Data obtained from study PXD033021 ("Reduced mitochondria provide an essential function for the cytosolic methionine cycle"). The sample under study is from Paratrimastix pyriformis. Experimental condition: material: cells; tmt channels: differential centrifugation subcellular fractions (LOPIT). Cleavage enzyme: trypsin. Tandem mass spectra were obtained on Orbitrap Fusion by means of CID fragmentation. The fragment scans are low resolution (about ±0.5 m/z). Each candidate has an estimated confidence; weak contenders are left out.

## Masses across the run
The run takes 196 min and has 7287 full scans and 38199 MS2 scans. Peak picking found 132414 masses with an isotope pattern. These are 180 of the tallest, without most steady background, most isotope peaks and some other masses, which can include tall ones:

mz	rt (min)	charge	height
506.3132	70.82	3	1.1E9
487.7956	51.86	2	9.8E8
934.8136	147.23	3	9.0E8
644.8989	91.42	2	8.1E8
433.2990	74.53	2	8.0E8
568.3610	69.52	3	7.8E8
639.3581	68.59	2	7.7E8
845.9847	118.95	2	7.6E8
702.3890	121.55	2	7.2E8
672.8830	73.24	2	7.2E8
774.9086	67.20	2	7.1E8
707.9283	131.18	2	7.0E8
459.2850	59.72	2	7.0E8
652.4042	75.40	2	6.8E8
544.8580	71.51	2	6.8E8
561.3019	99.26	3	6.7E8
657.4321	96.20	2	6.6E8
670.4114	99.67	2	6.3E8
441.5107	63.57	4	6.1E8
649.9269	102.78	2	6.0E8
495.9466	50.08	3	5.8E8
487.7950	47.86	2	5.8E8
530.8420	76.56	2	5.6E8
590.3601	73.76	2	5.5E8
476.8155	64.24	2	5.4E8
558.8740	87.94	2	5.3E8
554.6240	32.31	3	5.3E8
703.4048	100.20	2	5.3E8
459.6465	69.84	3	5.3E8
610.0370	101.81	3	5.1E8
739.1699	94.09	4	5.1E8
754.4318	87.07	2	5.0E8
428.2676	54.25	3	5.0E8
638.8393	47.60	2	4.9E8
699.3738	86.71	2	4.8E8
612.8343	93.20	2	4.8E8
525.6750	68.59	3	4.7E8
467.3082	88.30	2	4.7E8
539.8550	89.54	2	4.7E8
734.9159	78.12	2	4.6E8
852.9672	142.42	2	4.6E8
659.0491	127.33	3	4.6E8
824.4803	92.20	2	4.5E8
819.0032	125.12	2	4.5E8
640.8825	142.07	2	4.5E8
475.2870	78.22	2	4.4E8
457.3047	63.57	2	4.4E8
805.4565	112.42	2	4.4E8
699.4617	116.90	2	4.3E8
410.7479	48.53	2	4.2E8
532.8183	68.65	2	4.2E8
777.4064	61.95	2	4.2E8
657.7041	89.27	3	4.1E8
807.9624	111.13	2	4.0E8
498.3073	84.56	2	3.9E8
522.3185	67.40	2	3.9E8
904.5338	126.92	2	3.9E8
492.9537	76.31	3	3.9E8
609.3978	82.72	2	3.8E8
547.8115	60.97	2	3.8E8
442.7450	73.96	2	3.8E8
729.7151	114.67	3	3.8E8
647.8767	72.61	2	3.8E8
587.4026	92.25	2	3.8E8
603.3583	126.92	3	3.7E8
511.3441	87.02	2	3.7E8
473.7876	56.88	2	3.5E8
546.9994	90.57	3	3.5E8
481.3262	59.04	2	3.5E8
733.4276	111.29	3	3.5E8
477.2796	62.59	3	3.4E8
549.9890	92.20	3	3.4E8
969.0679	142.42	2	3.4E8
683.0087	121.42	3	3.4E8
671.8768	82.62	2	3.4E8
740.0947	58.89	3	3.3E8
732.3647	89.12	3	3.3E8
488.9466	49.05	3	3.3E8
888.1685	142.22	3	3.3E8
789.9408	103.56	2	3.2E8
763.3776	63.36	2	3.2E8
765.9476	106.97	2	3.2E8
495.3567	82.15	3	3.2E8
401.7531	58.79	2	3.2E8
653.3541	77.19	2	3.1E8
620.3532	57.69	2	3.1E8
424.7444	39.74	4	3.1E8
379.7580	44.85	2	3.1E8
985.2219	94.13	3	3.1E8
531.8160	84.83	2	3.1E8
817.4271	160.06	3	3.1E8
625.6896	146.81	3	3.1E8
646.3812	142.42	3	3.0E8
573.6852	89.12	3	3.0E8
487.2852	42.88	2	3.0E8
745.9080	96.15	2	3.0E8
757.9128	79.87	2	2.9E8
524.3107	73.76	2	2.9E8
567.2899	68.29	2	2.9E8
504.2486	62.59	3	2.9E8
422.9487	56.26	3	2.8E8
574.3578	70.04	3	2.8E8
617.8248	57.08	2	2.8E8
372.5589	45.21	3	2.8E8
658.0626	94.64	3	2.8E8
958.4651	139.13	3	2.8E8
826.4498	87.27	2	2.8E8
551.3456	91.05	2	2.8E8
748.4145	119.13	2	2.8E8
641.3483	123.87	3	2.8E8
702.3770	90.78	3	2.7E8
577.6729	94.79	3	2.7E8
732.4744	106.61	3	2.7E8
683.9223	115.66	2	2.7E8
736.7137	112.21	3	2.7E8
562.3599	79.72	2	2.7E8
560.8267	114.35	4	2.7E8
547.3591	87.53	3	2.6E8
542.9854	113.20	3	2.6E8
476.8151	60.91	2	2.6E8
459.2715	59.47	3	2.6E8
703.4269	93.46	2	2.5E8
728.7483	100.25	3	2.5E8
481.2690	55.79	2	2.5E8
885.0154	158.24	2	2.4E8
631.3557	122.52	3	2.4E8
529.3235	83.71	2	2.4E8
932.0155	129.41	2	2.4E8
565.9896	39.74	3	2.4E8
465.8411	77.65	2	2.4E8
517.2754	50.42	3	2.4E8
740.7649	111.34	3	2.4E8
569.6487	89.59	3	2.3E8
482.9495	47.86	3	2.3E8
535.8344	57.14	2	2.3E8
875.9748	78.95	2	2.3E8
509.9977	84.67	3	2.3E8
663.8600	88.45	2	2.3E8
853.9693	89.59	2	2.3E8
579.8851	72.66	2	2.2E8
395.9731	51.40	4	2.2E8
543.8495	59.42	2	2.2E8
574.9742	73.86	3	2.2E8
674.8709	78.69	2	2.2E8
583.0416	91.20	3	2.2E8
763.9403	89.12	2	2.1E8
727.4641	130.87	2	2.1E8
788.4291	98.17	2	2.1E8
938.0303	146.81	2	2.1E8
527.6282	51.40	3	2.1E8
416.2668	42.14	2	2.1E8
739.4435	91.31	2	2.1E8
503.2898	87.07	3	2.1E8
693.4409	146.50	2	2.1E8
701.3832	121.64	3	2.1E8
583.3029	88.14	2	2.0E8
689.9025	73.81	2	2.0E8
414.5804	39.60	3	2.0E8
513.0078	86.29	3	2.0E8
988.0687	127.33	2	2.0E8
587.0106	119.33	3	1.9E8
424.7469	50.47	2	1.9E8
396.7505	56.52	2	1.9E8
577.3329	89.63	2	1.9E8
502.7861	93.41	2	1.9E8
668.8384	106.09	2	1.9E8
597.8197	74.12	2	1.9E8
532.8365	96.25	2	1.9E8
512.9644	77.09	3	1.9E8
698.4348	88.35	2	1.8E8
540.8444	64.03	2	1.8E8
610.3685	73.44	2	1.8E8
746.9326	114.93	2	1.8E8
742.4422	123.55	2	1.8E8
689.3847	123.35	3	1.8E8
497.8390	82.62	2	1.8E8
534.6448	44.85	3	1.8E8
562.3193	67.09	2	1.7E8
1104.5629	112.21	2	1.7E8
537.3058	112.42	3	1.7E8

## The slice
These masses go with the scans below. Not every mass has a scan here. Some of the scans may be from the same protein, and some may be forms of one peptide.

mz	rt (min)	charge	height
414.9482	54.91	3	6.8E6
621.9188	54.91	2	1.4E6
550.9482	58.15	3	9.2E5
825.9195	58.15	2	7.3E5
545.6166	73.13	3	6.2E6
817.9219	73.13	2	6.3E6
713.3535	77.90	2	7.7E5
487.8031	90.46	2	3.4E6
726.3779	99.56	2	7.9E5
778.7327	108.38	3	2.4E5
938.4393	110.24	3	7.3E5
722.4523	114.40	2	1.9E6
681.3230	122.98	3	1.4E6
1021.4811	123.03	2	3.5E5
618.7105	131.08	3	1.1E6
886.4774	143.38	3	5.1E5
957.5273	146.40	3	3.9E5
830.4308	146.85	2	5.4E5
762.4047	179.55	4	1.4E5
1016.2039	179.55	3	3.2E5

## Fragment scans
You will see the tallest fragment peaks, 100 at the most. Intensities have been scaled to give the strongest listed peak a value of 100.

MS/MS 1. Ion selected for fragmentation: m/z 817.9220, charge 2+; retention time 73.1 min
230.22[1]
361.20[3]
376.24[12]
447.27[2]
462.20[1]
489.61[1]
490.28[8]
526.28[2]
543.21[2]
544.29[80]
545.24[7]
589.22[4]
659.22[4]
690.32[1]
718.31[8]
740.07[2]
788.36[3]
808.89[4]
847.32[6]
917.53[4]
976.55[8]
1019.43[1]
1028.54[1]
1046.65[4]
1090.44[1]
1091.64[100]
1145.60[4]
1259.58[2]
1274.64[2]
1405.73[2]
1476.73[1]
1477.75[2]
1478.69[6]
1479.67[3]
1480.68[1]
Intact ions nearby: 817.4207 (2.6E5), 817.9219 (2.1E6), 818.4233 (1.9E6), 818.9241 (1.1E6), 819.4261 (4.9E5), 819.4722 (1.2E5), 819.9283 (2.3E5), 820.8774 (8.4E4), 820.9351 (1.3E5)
Call: (tmt)-MEVEEEDPAK(tmt)
Match probability: 0.99
What each peak is: b1 (361.20), y1 (376.24), y2 (447.27), b2 (490.28), y3 (544.29), y3+i (545.24), b3 (589.22), y4 (659.22), b4 (718.31), y5 (788.36), precursor-H2O²⁺ (808.89), b5 (847.32), y6 (917.53), b6 (976.55), y7-H2O (1028.54), y7 (1046.65), b7 (1091.64), y8 (1145.60), b9 (1259.58), y9 (1274.64)

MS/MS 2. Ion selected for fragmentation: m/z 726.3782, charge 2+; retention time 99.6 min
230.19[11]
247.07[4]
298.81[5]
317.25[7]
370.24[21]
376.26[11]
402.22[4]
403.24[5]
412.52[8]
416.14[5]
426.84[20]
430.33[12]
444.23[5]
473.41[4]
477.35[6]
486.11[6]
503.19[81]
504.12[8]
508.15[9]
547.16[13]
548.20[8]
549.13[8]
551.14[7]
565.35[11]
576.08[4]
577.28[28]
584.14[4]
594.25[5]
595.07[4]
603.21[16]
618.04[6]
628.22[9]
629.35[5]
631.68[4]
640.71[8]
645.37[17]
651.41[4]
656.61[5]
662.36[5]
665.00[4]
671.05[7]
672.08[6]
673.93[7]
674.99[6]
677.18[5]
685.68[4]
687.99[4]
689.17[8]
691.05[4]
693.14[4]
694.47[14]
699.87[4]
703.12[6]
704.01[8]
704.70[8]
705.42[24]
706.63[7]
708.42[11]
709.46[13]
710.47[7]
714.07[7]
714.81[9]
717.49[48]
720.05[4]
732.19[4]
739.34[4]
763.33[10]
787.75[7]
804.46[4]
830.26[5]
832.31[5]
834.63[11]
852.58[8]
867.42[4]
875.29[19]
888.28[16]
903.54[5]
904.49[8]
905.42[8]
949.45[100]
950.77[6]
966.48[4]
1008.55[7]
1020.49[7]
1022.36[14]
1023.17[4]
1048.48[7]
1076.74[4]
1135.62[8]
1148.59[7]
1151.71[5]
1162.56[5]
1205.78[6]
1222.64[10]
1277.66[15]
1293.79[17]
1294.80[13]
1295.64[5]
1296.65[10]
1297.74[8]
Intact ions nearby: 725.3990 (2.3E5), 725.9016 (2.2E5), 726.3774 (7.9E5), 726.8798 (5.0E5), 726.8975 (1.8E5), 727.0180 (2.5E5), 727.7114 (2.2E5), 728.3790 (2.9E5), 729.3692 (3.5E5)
Call: (tmt)-SLFWADAQER
Match probability: 0.99
What each peak is: b1 (317.25), a2 (402.22), b2 (430.33), y4 (503.19), y4+i (504.12), b3 (577.28), y6 (689.17), precursor-H2O²⁺ (717.49), b4 (763.33), y7 (875.29), b6 (949.45), b7 (1020.49), y8 (1022.36), y8+i (1023.17), b8 (1148.59), b9 (1277.66)

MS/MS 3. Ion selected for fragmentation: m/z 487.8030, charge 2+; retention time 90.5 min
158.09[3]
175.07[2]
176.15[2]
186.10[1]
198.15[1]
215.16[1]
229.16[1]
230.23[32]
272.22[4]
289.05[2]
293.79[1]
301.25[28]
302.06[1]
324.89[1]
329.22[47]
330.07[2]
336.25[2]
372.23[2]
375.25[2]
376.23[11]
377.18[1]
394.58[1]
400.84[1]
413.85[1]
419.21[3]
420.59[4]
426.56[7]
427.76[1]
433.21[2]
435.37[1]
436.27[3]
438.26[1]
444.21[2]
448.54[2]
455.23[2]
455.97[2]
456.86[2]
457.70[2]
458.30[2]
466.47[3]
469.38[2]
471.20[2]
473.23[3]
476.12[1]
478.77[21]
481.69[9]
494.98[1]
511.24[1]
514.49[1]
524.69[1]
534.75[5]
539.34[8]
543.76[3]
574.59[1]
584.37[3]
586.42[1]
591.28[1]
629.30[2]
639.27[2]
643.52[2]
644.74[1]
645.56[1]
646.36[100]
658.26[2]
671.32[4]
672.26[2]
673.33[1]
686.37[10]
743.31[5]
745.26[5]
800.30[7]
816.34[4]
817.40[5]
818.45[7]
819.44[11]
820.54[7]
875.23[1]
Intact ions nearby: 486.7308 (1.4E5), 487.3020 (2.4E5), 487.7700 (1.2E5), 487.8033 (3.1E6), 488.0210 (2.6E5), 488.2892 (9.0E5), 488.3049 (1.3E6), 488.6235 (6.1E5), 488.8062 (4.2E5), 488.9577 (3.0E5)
Call: (tmt)-VPLFGGR
Match probability: 0.99
What each peak is: y1-NH3 (158.09), y1 (175.07), y3-NH3 (272.22), a1 (301.25), b1 (329.22), y4-NH3 (419.21), y4 (436.27), precursor-H2O²⁺ (478.77), b3 (539.34), y6 (646.36), b4 (686.37), b5 (743.31), b6 (800.30)

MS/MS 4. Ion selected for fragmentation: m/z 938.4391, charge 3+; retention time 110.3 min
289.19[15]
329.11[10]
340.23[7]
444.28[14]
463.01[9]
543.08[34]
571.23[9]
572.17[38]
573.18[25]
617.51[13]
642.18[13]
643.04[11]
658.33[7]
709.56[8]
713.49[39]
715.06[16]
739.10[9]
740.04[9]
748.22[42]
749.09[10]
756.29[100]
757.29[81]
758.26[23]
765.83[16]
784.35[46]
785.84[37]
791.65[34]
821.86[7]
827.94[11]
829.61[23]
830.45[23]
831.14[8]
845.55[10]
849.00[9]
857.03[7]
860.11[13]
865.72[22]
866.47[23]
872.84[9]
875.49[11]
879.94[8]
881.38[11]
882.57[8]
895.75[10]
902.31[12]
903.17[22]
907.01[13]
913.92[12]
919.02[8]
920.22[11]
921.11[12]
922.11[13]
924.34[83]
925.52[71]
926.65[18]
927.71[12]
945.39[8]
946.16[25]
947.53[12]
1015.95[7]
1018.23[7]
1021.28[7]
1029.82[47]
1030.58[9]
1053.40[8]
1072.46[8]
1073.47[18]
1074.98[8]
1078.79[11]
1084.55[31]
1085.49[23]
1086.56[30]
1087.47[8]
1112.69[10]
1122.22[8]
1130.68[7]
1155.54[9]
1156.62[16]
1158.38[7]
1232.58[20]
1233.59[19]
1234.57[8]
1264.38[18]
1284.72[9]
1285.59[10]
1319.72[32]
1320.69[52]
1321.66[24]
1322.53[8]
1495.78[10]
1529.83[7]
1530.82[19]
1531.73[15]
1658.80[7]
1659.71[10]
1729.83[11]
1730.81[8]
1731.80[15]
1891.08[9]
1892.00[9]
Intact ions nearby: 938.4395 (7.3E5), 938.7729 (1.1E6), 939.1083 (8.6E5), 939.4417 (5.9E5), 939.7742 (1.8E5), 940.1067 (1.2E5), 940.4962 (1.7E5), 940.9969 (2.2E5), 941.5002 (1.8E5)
Call: (tmt)-VDPTAAC(cam)QC(cam)SPLEAC(cam)PAPSPWNR
Match probability: 0.99
What each peak is: y2 (289.19), b1 (329.11), b2 (444.28), y9²⁺ (543.08), y4 (572.17), b4 or y5-NH3 (642.18), b5 (713.49), y13²⁺ (748.22), y6 (756.29), b12²⁺ (765.83), b6 (784.35), y14²⁺ (791.65), b14²⁺ (865.72), y8 (924.34), b15²⁺ (945.39), b17²⁺ (1029.82), b8 (1072.46), y9 (1084.55), y9+i (1085.49), y19²⁺ (1086.56), b19-H2O²⁺ (1112.69), y10 (1155.54), b9 (1232.58), b9+i (1233.59), b10 or b22²⁺ (1319.72), b12 (1529.83), b13 (1658.80), b14 (1729.83), b14+i (1730.81)

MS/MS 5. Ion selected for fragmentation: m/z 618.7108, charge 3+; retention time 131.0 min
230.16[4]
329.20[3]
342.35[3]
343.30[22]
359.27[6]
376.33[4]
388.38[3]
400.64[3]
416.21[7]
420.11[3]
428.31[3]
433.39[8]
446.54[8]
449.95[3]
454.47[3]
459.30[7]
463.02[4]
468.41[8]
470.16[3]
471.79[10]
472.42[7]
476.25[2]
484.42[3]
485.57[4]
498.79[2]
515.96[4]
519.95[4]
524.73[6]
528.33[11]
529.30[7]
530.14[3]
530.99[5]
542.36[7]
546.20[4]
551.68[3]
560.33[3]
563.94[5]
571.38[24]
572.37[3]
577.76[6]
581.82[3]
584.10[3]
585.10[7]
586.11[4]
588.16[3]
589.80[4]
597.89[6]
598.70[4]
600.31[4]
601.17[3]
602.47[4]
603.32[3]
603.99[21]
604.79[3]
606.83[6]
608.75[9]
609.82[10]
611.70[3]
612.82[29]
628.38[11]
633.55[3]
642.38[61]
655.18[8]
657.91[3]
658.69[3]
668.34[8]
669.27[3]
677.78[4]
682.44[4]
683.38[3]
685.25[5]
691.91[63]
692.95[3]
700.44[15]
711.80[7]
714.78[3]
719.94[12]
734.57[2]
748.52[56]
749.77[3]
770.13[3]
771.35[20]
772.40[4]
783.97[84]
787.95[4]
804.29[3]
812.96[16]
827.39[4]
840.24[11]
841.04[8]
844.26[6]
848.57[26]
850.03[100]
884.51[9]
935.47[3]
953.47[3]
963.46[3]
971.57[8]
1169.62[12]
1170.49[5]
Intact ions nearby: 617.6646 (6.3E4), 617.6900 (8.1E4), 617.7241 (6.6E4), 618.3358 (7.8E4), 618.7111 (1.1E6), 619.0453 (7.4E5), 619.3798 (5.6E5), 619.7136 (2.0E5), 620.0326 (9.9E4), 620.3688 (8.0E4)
Call: (tmt)-WIRPTSLAEVLALR
Match probability: 0.99
What each peak is: b3²⁺ (343.30), y3 (359.27), b1 (416.21), y5 (571.38), y5+i (572.37), precursor-H2O³⁺ (612.82), b9²⁺ (642.38), b3-NH3 (668.34), b3-NH3+i (669.27), y6-H2O (682.44), b10²⁺ (691.91), y6 (700.44), y13²⁺ (719.94), b11²⁺ (748.52), y7 (771.35), y7+i (772.40), b12²⁺ (783.97), y8 (884.51), y9 (971.57), y11 (1169.62), y11+i (1170.49)

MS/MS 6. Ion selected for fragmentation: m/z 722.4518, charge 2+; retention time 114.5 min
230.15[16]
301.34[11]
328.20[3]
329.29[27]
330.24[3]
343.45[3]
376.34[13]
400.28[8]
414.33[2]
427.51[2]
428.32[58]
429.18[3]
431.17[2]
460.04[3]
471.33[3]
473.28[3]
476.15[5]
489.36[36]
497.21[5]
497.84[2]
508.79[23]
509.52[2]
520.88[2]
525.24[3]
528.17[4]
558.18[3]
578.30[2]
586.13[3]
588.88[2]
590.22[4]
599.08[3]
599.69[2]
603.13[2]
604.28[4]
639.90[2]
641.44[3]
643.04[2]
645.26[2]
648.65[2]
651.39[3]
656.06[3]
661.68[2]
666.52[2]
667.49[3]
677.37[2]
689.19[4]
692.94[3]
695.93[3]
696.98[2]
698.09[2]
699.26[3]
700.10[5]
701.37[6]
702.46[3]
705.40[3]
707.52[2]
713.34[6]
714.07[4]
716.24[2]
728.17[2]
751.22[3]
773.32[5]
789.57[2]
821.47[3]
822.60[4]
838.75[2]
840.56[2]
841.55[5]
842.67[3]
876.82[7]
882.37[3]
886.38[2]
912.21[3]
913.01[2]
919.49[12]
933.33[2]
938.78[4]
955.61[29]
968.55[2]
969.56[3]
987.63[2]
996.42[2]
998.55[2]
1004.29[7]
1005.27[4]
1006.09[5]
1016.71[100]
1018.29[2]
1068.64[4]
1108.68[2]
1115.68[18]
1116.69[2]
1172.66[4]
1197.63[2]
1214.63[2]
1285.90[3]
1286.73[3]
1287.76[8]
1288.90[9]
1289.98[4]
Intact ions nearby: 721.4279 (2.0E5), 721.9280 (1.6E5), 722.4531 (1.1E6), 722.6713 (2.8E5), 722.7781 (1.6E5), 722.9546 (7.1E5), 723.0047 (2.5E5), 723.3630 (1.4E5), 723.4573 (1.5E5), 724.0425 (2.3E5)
Call: (tmt)-VVPPAFDIK(tmt)
Match probability: 0.99
What each peak is: a1 (301.34), b1 (329.29), y1 (376.34), a2 (400.28), b2 (428.32), b2+i (429.18), y2-H2O (471.33), y2 (489.36), y7²⁺ (508.79), b6 (840.56), y6 (919.49), b7 (955.61), y7-H2O (998.55), y7 (1016.71), b8 (1068.64), y8 (1115.68), y8+i (1116.69)

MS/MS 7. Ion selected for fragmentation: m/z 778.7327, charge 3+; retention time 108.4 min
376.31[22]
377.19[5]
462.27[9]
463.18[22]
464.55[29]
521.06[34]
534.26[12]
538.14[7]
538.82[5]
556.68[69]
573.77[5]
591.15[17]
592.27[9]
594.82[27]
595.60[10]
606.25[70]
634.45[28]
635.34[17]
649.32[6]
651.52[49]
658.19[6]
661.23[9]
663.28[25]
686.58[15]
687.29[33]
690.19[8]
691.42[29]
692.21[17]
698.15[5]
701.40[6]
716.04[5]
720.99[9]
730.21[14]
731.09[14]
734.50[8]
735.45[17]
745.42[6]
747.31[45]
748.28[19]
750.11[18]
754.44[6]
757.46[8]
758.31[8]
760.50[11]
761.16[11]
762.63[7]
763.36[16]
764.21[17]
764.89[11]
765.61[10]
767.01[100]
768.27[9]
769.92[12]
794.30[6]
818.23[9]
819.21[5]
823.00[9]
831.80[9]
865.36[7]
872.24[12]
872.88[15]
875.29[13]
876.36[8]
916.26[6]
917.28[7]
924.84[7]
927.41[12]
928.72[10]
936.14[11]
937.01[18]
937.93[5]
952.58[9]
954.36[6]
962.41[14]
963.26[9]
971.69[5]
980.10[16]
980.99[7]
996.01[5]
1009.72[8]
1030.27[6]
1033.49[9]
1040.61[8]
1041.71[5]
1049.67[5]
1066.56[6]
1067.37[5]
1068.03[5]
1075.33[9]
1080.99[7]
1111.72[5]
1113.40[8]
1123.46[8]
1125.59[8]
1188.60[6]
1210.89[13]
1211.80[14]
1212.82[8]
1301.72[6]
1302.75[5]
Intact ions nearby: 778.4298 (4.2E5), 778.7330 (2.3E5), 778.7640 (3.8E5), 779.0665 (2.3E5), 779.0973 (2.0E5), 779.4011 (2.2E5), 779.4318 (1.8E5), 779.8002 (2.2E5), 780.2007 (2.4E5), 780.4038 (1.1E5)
Call: (tmt)-VLSEC(cam)QEIIASGAGVEDATR
Match probability: 0.90
What each peak is: y4 (462.27), y12²⁺ (573.77), y5 (591.15), y5+i (592.27), b9²⁺ (651.52), b10²⁺ (687.29), y6 (690.19), y7 (747.31), y7+i (748.28), b12-H2O²⁺ or y15-H2O²⁺ (750.11), y8 or b5 (818.23), b14²⁺ (823.00), y9 (875.29), y9+i (876.36), b16²⁺ (937.01), y10 (962.41), y10+i (963.26), y11 (1033.49), b7 (1075.33), b8 (1188.60), b9 (1301.72), b9+i (1302.75)

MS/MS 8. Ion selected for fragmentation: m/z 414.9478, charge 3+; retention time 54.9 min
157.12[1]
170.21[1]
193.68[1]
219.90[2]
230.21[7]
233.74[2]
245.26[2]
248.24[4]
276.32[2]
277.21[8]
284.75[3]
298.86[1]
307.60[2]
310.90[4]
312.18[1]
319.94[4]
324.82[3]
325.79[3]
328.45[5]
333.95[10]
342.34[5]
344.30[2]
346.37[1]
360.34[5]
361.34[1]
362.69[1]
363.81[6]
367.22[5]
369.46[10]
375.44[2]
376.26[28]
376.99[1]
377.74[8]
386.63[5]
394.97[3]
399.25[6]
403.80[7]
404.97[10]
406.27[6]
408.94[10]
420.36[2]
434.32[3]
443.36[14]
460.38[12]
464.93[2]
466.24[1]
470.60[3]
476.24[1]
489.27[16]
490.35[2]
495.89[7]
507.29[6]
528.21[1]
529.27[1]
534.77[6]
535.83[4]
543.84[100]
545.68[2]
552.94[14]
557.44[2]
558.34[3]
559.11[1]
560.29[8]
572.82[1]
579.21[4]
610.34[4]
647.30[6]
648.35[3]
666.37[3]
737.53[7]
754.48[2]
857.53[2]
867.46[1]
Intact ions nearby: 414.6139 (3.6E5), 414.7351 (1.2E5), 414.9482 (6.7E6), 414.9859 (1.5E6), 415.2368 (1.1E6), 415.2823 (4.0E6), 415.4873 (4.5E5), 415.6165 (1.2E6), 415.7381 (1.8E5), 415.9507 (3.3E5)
Call: (tmt)-RPLSAIK(tmt)
Match probability: 0.95
What each peak is: b4-NH3²⁺ (333.95), b4²⁺ (342.34), y1 (376.26), b5²⁺ (377.74), precursor-H2O³⁺ (408.94), b6²⁺ (434.32), y2 (489.27), y2+i (490.35), y3 (560.29), y4 (647.30), y4+i (648.35), y6 (857.53)

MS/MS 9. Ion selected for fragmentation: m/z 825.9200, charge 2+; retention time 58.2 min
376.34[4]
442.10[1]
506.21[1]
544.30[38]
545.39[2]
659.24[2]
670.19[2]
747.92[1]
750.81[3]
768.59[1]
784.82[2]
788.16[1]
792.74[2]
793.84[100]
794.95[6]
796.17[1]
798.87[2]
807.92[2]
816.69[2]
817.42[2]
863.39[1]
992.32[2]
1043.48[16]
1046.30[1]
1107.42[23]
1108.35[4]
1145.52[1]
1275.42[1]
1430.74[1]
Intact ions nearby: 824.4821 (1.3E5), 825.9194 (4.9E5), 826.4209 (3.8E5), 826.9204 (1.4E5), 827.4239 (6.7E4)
Against scan 1, the neutral mass is about 16.00 Da heavier. Recurring here: that scan's y1, y3 and y4. Shifted by that mass: scan 1's b5 to 863.39, b6 to 992.32, b7 to 1107.42, b9 to 1275.42.
Call: (tmt)-M(ox)EVEEEDPAK(tmt)
Match probability: 0.99
What each peak is: y1 (376.34), y3 (544.30), y3+i (545.39), y4 (659.24), precursor-H2O²⁺ (816.69), b5 (863.39), b6 (992.32), b7 (1107.42), b7+i (1108.35), b9 (1275.42)

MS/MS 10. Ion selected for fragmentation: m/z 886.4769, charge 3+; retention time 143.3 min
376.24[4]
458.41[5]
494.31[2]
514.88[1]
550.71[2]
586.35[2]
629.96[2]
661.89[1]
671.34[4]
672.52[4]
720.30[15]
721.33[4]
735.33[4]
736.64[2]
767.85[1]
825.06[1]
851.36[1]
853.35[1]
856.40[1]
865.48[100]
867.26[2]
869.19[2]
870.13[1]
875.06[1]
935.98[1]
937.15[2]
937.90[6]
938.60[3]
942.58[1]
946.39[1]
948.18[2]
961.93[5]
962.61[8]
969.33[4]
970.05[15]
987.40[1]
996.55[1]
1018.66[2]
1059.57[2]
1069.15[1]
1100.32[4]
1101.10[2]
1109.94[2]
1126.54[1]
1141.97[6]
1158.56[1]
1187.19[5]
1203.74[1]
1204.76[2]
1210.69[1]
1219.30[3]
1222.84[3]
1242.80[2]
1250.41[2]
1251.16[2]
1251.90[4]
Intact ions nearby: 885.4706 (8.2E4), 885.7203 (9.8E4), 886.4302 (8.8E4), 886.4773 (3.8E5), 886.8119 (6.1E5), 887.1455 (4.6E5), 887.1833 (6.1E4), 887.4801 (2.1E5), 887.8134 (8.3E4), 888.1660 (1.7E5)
Call: (tmt)-LDFDPELFEMVK(tmt)PM(ox)DK(tmt)
Match probability: 0.65
Also possible: (tmt)-LDFDPELFEM(ox)VK(tmt)PMDK(tmt) (prob. 0.30)
The fragments leave the site open.
What each peak is (first sequence): y1 (376.24), b2 (458.41), b4 (720.30), b4+i (721.33), y4 (735.33), b12²⁺ (961.93)

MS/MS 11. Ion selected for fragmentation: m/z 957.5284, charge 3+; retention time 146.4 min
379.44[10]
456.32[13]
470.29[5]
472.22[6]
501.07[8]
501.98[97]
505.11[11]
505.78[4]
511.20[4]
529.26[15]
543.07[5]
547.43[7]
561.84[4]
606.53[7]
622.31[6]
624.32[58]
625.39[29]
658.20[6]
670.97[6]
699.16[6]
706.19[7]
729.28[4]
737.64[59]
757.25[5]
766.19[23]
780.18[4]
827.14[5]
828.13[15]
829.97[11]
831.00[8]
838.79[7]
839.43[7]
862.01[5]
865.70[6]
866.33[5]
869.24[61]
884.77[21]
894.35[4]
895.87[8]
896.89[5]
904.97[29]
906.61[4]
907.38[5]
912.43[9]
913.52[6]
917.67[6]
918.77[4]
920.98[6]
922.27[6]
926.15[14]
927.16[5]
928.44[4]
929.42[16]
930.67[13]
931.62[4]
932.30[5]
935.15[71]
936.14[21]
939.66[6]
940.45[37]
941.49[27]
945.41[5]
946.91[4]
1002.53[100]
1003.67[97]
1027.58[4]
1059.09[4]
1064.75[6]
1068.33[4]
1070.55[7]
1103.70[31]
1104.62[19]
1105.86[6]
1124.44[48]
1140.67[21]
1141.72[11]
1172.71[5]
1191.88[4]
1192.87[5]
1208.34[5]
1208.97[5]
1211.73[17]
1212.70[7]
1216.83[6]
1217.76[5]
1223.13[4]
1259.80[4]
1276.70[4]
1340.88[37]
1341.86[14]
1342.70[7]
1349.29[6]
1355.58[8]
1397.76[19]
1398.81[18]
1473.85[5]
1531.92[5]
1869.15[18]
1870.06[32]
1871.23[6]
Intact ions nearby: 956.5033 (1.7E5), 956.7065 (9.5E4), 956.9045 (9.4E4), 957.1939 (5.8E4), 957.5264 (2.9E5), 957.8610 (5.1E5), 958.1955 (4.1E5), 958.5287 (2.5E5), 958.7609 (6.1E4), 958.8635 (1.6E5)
Call: (tmt)-GVDPQTISLAEGPC(cam)LTPPALPAPLAR
Match probability: 0.99
What each peak is: y4 (456.32), y10²⁺ (501.98), y6 (624.32), y6+i (625.39), y7 or y14²⁺ (737.64), y15²⁺ (766.19), b14²⁺ (828.13), b15²⁺ (884.77), a7 (912.43), b16-H2O²⁺ (926.15), b16²⁺ (935.15), b7 (940.45), b7+i (941.49), y10 (1002.53), b8 (1027.58), y11 (1103.70), y11+i (1104.62), b20²⁺ (1124.44), b9 (1140.67), b9+i (1141.72), b21²⁺ (1172.71), b22²⁺ (1208.34), b10 (1211.73), b10+i (1212.70), y12 (1216.83), y12+i (1217.76), b11 (1340.88), b11+i (1341.86), b12 (1397.76), b12+i (1398.81), y14 (1473.85), b16 (1869.15)

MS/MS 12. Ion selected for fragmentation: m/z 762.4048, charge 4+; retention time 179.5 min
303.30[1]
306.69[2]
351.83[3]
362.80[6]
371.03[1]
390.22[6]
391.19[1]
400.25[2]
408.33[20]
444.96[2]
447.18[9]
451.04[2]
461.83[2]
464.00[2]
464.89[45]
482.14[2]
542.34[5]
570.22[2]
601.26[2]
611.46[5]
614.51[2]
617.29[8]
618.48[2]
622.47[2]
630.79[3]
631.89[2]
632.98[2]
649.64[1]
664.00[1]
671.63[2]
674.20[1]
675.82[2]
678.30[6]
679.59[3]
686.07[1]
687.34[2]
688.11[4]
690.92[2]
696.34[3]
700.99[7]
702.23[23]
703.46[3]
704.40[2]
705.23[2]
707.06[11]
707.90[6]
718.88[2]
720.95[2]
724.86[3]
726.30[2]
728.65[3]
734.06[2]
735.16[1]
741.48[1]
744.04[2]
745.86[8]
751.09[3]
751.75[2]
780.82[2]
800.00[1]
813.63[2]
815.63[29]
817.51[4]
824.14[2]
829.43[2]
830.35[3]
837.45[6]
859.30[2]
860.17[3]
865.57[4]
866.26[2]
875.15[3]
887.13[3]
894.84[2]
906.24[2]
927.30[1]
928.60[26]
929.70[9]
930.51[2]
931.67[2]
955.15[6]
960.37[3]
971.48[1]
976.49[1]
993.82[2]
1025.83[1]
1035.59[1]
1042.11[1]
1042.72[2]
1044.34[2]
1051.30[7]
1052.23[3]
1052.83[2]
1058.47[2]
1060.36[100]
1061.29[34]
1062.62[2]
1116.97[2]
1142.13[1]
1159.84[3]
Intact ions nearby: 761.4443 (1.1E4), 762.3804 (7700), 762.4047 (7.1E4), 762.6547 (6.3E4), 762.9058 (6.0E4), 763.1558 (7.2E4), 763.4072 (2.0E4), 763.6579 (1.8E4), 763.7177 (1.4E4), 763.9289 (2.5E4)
Call: (tmt)-AVAAC(cam)LIPLC(cam)SVDGMVVTTIEGLGSQR
Match probability: 0.99
What each peak is: y3 (390.22), y3+i (391.19), b2 (400.25), b6²⁺ (408.33), y4 (447.18), b7²⁺ (464.89), y6 (617.29), y6+i (618.48), b5 (702.23), b6 (815.63), y17²⁺ (875.15), b7 (928.60), b7+i (929.70), y18²⁺ (955.15), y9 (960.37), y20²⁺ (1060.36)

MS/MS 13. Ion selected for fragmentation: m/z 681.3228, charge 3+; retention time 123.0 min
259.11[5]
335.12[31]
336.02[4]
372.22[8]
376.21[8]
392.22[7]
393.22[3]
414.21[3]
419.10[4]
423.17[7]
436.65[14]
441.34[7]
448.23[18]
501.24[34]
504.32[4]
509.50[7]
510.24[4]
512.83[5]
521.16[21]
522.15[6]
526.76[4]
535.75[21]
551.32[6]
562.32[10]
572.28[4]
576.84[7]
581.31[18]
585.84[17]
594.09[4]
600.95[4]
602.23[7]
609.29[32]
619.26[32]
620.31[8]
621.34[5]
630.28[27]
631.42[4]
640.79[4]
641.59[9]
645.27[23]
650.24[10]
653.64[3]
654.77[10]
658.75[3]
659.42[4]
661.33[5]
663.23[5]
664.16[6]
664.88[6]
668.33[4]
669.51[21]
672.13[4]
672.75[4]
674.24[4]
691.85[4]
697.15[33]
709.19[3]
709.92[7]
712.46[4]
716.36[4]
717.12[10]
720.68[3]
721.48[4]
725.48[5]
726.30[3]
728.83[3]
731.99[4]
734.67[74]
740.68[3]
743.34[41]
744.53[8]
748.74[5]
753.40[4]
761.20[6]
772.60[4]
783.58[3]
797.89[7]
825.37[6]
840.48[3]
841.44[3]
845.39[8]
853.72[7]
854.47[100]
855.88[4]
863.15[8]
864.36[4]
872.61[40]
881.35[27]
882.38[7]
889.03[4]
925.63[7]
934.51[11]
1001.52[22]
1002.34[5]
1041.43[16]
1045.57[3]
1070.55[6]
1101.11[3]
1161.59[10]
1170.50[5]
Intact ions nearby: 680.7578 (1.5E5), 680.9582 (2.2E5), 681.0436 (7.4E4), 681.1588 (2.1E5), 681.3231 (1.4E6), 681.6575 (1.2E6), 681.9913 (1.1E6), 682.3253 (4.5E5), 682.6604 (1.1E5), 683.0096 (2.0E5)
Call: (tmt)-ALSEIEEC(cam)FDGNLC(cam)R
Match probability: 0.99
What each peak is: y2 (335.12), b2 (414.21), y3 (448.23), b7²⁺ or b3 (501.24), y8²⁺ (521.16), y4 (562.32), b8²⁺ (581.31), y9²⁺ (585.84), y5 (619.26), y5+i (620.31), b4 (630.28), b4+i (631.42), y10²⁺ (650.24), b9²⁺ (654.77), b5 (743.34), b5+i (744.53), b13-H2O²⁺ (845.39), b13²⁺ or b6-H2O (854.47), b6 (872.61), y7 (881.35), y7+i (882.38), b14²⁺ (934.51), b7 (1001.52), b7+i (1002.34), y8 (1041.43), b8 (1161.59), y9 (1170.50)

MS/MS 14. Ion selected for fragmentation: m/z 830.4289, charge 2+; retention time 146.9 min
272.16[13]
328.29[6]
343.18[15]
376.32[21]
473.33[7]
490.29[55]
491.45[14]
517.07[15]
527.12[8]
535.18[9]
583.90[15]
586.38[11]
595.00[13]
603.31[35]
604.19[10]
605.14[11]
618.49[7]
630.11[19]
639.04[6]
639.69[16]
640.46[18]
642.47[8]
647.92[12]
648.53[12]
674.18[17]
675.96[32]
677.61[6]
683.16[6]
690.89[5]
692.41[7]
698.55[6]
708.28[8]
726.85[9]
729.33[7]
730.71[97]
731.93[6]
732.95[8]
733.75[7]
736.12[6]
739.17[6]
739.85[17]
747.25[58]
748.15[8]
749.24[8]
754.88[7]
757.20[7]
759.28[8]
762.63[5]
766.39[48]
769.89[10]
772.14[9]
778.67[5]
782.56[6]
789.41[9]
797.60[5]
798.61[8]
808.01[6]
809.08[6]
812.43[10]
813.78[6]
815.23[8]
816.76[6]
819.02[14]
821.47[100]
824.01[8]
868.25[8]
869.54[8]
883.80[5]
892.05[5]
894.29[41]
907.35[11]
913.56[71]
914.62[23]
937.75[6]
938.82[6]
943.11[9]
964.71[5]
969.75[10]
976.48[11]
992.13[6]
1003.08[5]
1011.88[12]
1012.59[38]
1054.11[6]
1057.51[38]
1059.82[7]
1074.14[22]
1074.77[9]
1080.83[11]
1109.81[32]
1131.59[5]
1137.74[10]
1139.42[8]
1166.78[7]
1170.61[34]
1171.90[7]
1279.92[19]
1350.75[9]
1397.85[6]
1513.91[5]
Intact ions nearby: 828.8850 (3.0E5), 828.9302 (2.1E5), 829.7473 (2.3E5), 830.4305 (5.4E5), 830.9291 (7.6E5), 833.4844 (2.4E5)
Call: (ac)-M(ox)EDTLVFYLNK(tmt)
Match probability: 0.99
What each peak is: y1 (376.32), y2-NH3 (473.33), y2 (490.29), y2+i (491.45), b4-H2O (517.07), b4 (535.18), y3-NH3 (586.38), y3 (603.31), y3+i (604.19), b5-H2O (630.11), b6-H2O (729.33), y10²⁺ (736.12), b6 (747.25), b6+i (748.15), y4 (766.39), precursor-H2O²⁺ (821.47), b7 (894.29), y5 (913.56), y5+i (914.62), y6 (1012.59), b8 (1057.51), b9 (1170.61)

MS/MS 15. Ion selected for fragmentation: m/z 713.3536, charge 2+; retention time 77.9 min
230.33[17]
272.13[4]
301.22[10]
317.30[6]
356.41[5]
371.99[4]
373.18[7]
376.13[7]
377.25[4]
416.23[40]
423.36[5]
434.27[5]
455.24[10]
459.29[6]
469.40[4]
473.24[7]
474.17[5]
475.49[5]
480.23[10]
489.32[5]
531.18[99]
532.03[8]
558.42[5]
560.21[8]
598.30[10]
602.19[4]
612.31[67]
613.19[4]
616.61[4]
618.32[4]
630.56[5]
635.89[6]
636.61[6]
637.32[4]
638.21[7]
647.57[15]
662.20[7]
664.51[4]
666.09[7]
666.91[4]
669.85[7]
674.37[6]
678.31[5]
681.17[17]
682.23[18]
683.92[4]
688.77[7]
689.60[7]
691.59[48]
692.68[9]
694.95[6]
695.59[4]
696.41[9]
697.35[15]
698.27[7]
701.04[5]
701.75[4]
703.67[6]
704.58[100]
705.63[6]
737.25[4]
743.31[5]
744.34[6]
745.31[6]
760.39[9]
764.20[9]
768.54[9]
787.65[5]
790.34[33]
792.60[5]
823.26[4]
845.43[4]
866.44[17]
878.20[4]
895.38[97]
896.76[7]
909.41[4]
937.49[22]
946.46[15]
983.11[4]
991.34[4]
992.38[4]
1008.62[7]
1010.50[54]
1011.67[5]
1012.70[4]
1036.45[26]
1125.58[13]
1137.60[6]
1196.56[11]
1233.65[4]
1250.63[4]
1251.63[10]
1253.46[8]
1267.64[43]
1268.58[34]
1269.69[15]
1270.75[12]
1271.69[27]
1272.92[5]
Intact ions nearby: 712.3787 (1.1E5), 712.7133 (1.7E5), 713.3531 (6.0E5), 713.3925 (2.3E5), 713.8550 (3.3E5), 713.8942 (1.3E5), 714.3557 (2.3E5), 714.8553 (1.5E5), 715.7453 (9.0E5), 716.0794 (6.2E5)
Call: (tmt)-ADDMQFVTNR
Match probability: 0.99
What each peak is: y2-NH3 (272.13), b1 (301.22), y3-NH3 (373.18), b2 (416.23), y4 (489.32), b3 (531.18), b3+i (532.03), y5-H2O (618.32), b4 (662.20), precursor-H2O²⁺ (704.58), b5 (790.34), y7 (895.38), a6 (909.41), b6 (937.49), y8-H2O (992.38), y8 (1010.50), y8+i (1011.67), b7 (1036.45), y9 (1125.58), b8 (1137.60), b9-H2O (1233.65), b9 (1251.63)

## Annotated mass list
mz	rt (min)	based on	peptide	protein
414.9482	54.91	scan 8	(tmt)-RPLSAIK(tmt)	Mitochondrial import receptor subunit TOM34 (A0ABQ8UN85)
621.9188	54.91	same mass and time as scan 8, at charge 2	(tmt)-RPLSAIK(tmt)	Mitochondrial import receptor subunit TOM34 (A0ABQ8UN85)
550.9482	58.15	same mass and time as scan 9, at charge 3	(tmt)-M(ox)EVEEEDPAK(tmt)	Mitochondrial import receptor subunit TOM34 (A0ABQ8UN85)
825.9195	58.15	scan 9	(tmt)-M(ox)EVEEEDPAK(tmt)	Mitochondrial import receptor subunit TOM34 (A0ABQ8UN85)
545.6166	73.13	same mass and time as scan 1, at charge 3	(tmt)-MEVEEEDPAK(tmt)	Mitochondrial import receptor subunit TOM34 (A0ABQ8UN85)
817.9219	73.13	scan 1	(tmt)-MEVEEEDPAK(tmt)	Mitochondrial import receptor subunit TOM34 (A0ABQ8UN85)
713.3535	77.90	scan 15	(tmt)-ADDMQFVTNR	Hapless 2 (A0ABQ8UEL8)
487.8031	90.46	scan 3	(tmt)-VPLFGGR	Xanthine dehydrogenase (A0ABQ8USU5)
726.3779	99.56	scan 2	(tmt)-SLFWADAQER	Hapless 2 (A0ABQ8UEL8)
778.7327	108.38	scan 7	(tmt)-VLSEC(cam)QEIIASGAGVEDATR	KIF-binding protein (A0ABQ8UHD1)
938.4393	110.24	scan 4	(tmt)-VDPTAAC(cam)QC(cam)SPLEAC(cam)PAPSPWNR	Ubiquitin-activating enzyme E1 1 (A0ABQ8UG07)
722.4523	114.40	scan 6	(tmt)-VVPPAFDIK(tmt)	Ubiquitin-activating enzyme E1 1 (A0ABQ8UG07)
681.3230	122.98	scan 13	(tmt)-ALSEIEEC(cam)FDGNLC(cam)R	Xanthine dehydrogenase (A0ABQ8USU5)
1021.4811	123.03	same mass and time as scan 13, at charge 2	(tmt)-ALSEIEEC(cam)FDGNLC(cam)R	Xanthine dehydrogenase (A0ABQ8USU5)
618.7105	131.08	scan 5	(tmt)-WIRPTSLAEVLALR	Xanthine dehydrogenase (A0ABQ8USU5)
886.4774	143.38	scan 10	(tmt)-LDFDPELFEMVK(tmt)PM(ox)DK(tmt) (site uncertain)	Mitochondrial import receptor subunit TOM34 (A0ABQ8UN85)
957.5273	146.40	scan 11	(tmt)-GVDPQTISLAEGPC(cam)LTPPALPAPLAR	KIF-binding protein (A0ABQ8UHD1)
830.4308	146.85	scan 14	(ac)-M(ox)EDTLVFYLNK(tmt)	Xanthine dehydrogenase (A0ABQ8USU5)
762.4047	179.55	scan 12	(tmt)-AVAAC(cam)LIPLC(cam)SVDGMVVTTIEGLGSQR	Xanthine dehydrogenase (A0ABQ8USU5)
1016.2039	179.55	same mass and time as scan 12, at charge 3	(tmt)-AVAAC(cam)LIPLC(cam)SVDGMVVTTIEGLGSQR	Xanthine dehydrogenase (A0ABQ8USU5)

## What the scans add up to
- Scans 1, 8, 9 and 10: 3 peptides of Mitochondrial import receptor subunit TOM34 (PAPYR_3291, A0ABQ8UN85). These scans cover residues 101-110, 193-199 and 241-256 of its 415 residues.
- Scans 2 and 15: 2 peptides of Hapless 2 (PAPYR_8205, A0ABQ8UEL8). These scans cover residues 97-106 and 372-381 of its 653 residues.
- Scans 3, 5, 12, 13 and 14: 5 peptides of Xanthine dehydrogenase (PAPYR_3035, A0ABQ8USU5). These scans cover residues 1-11, 69-95, 139-153, 220-233 and 537-543 of its 1432 residues.
- Scans 4 and 6: 2 peptides of Ubiquitin-activating enzyme E1 1 (PAPYR_7230, A0ABQ8UG07). These scans cover residues 432-440 and 902-924 of its 1047 residues.
- Scans 7 and 11: 2 peptides of KIF-binding protein (PAPYR_7300, A0ABQ8UHD1). These scans cover residues 243-262 and 299-324 of its 502 residues.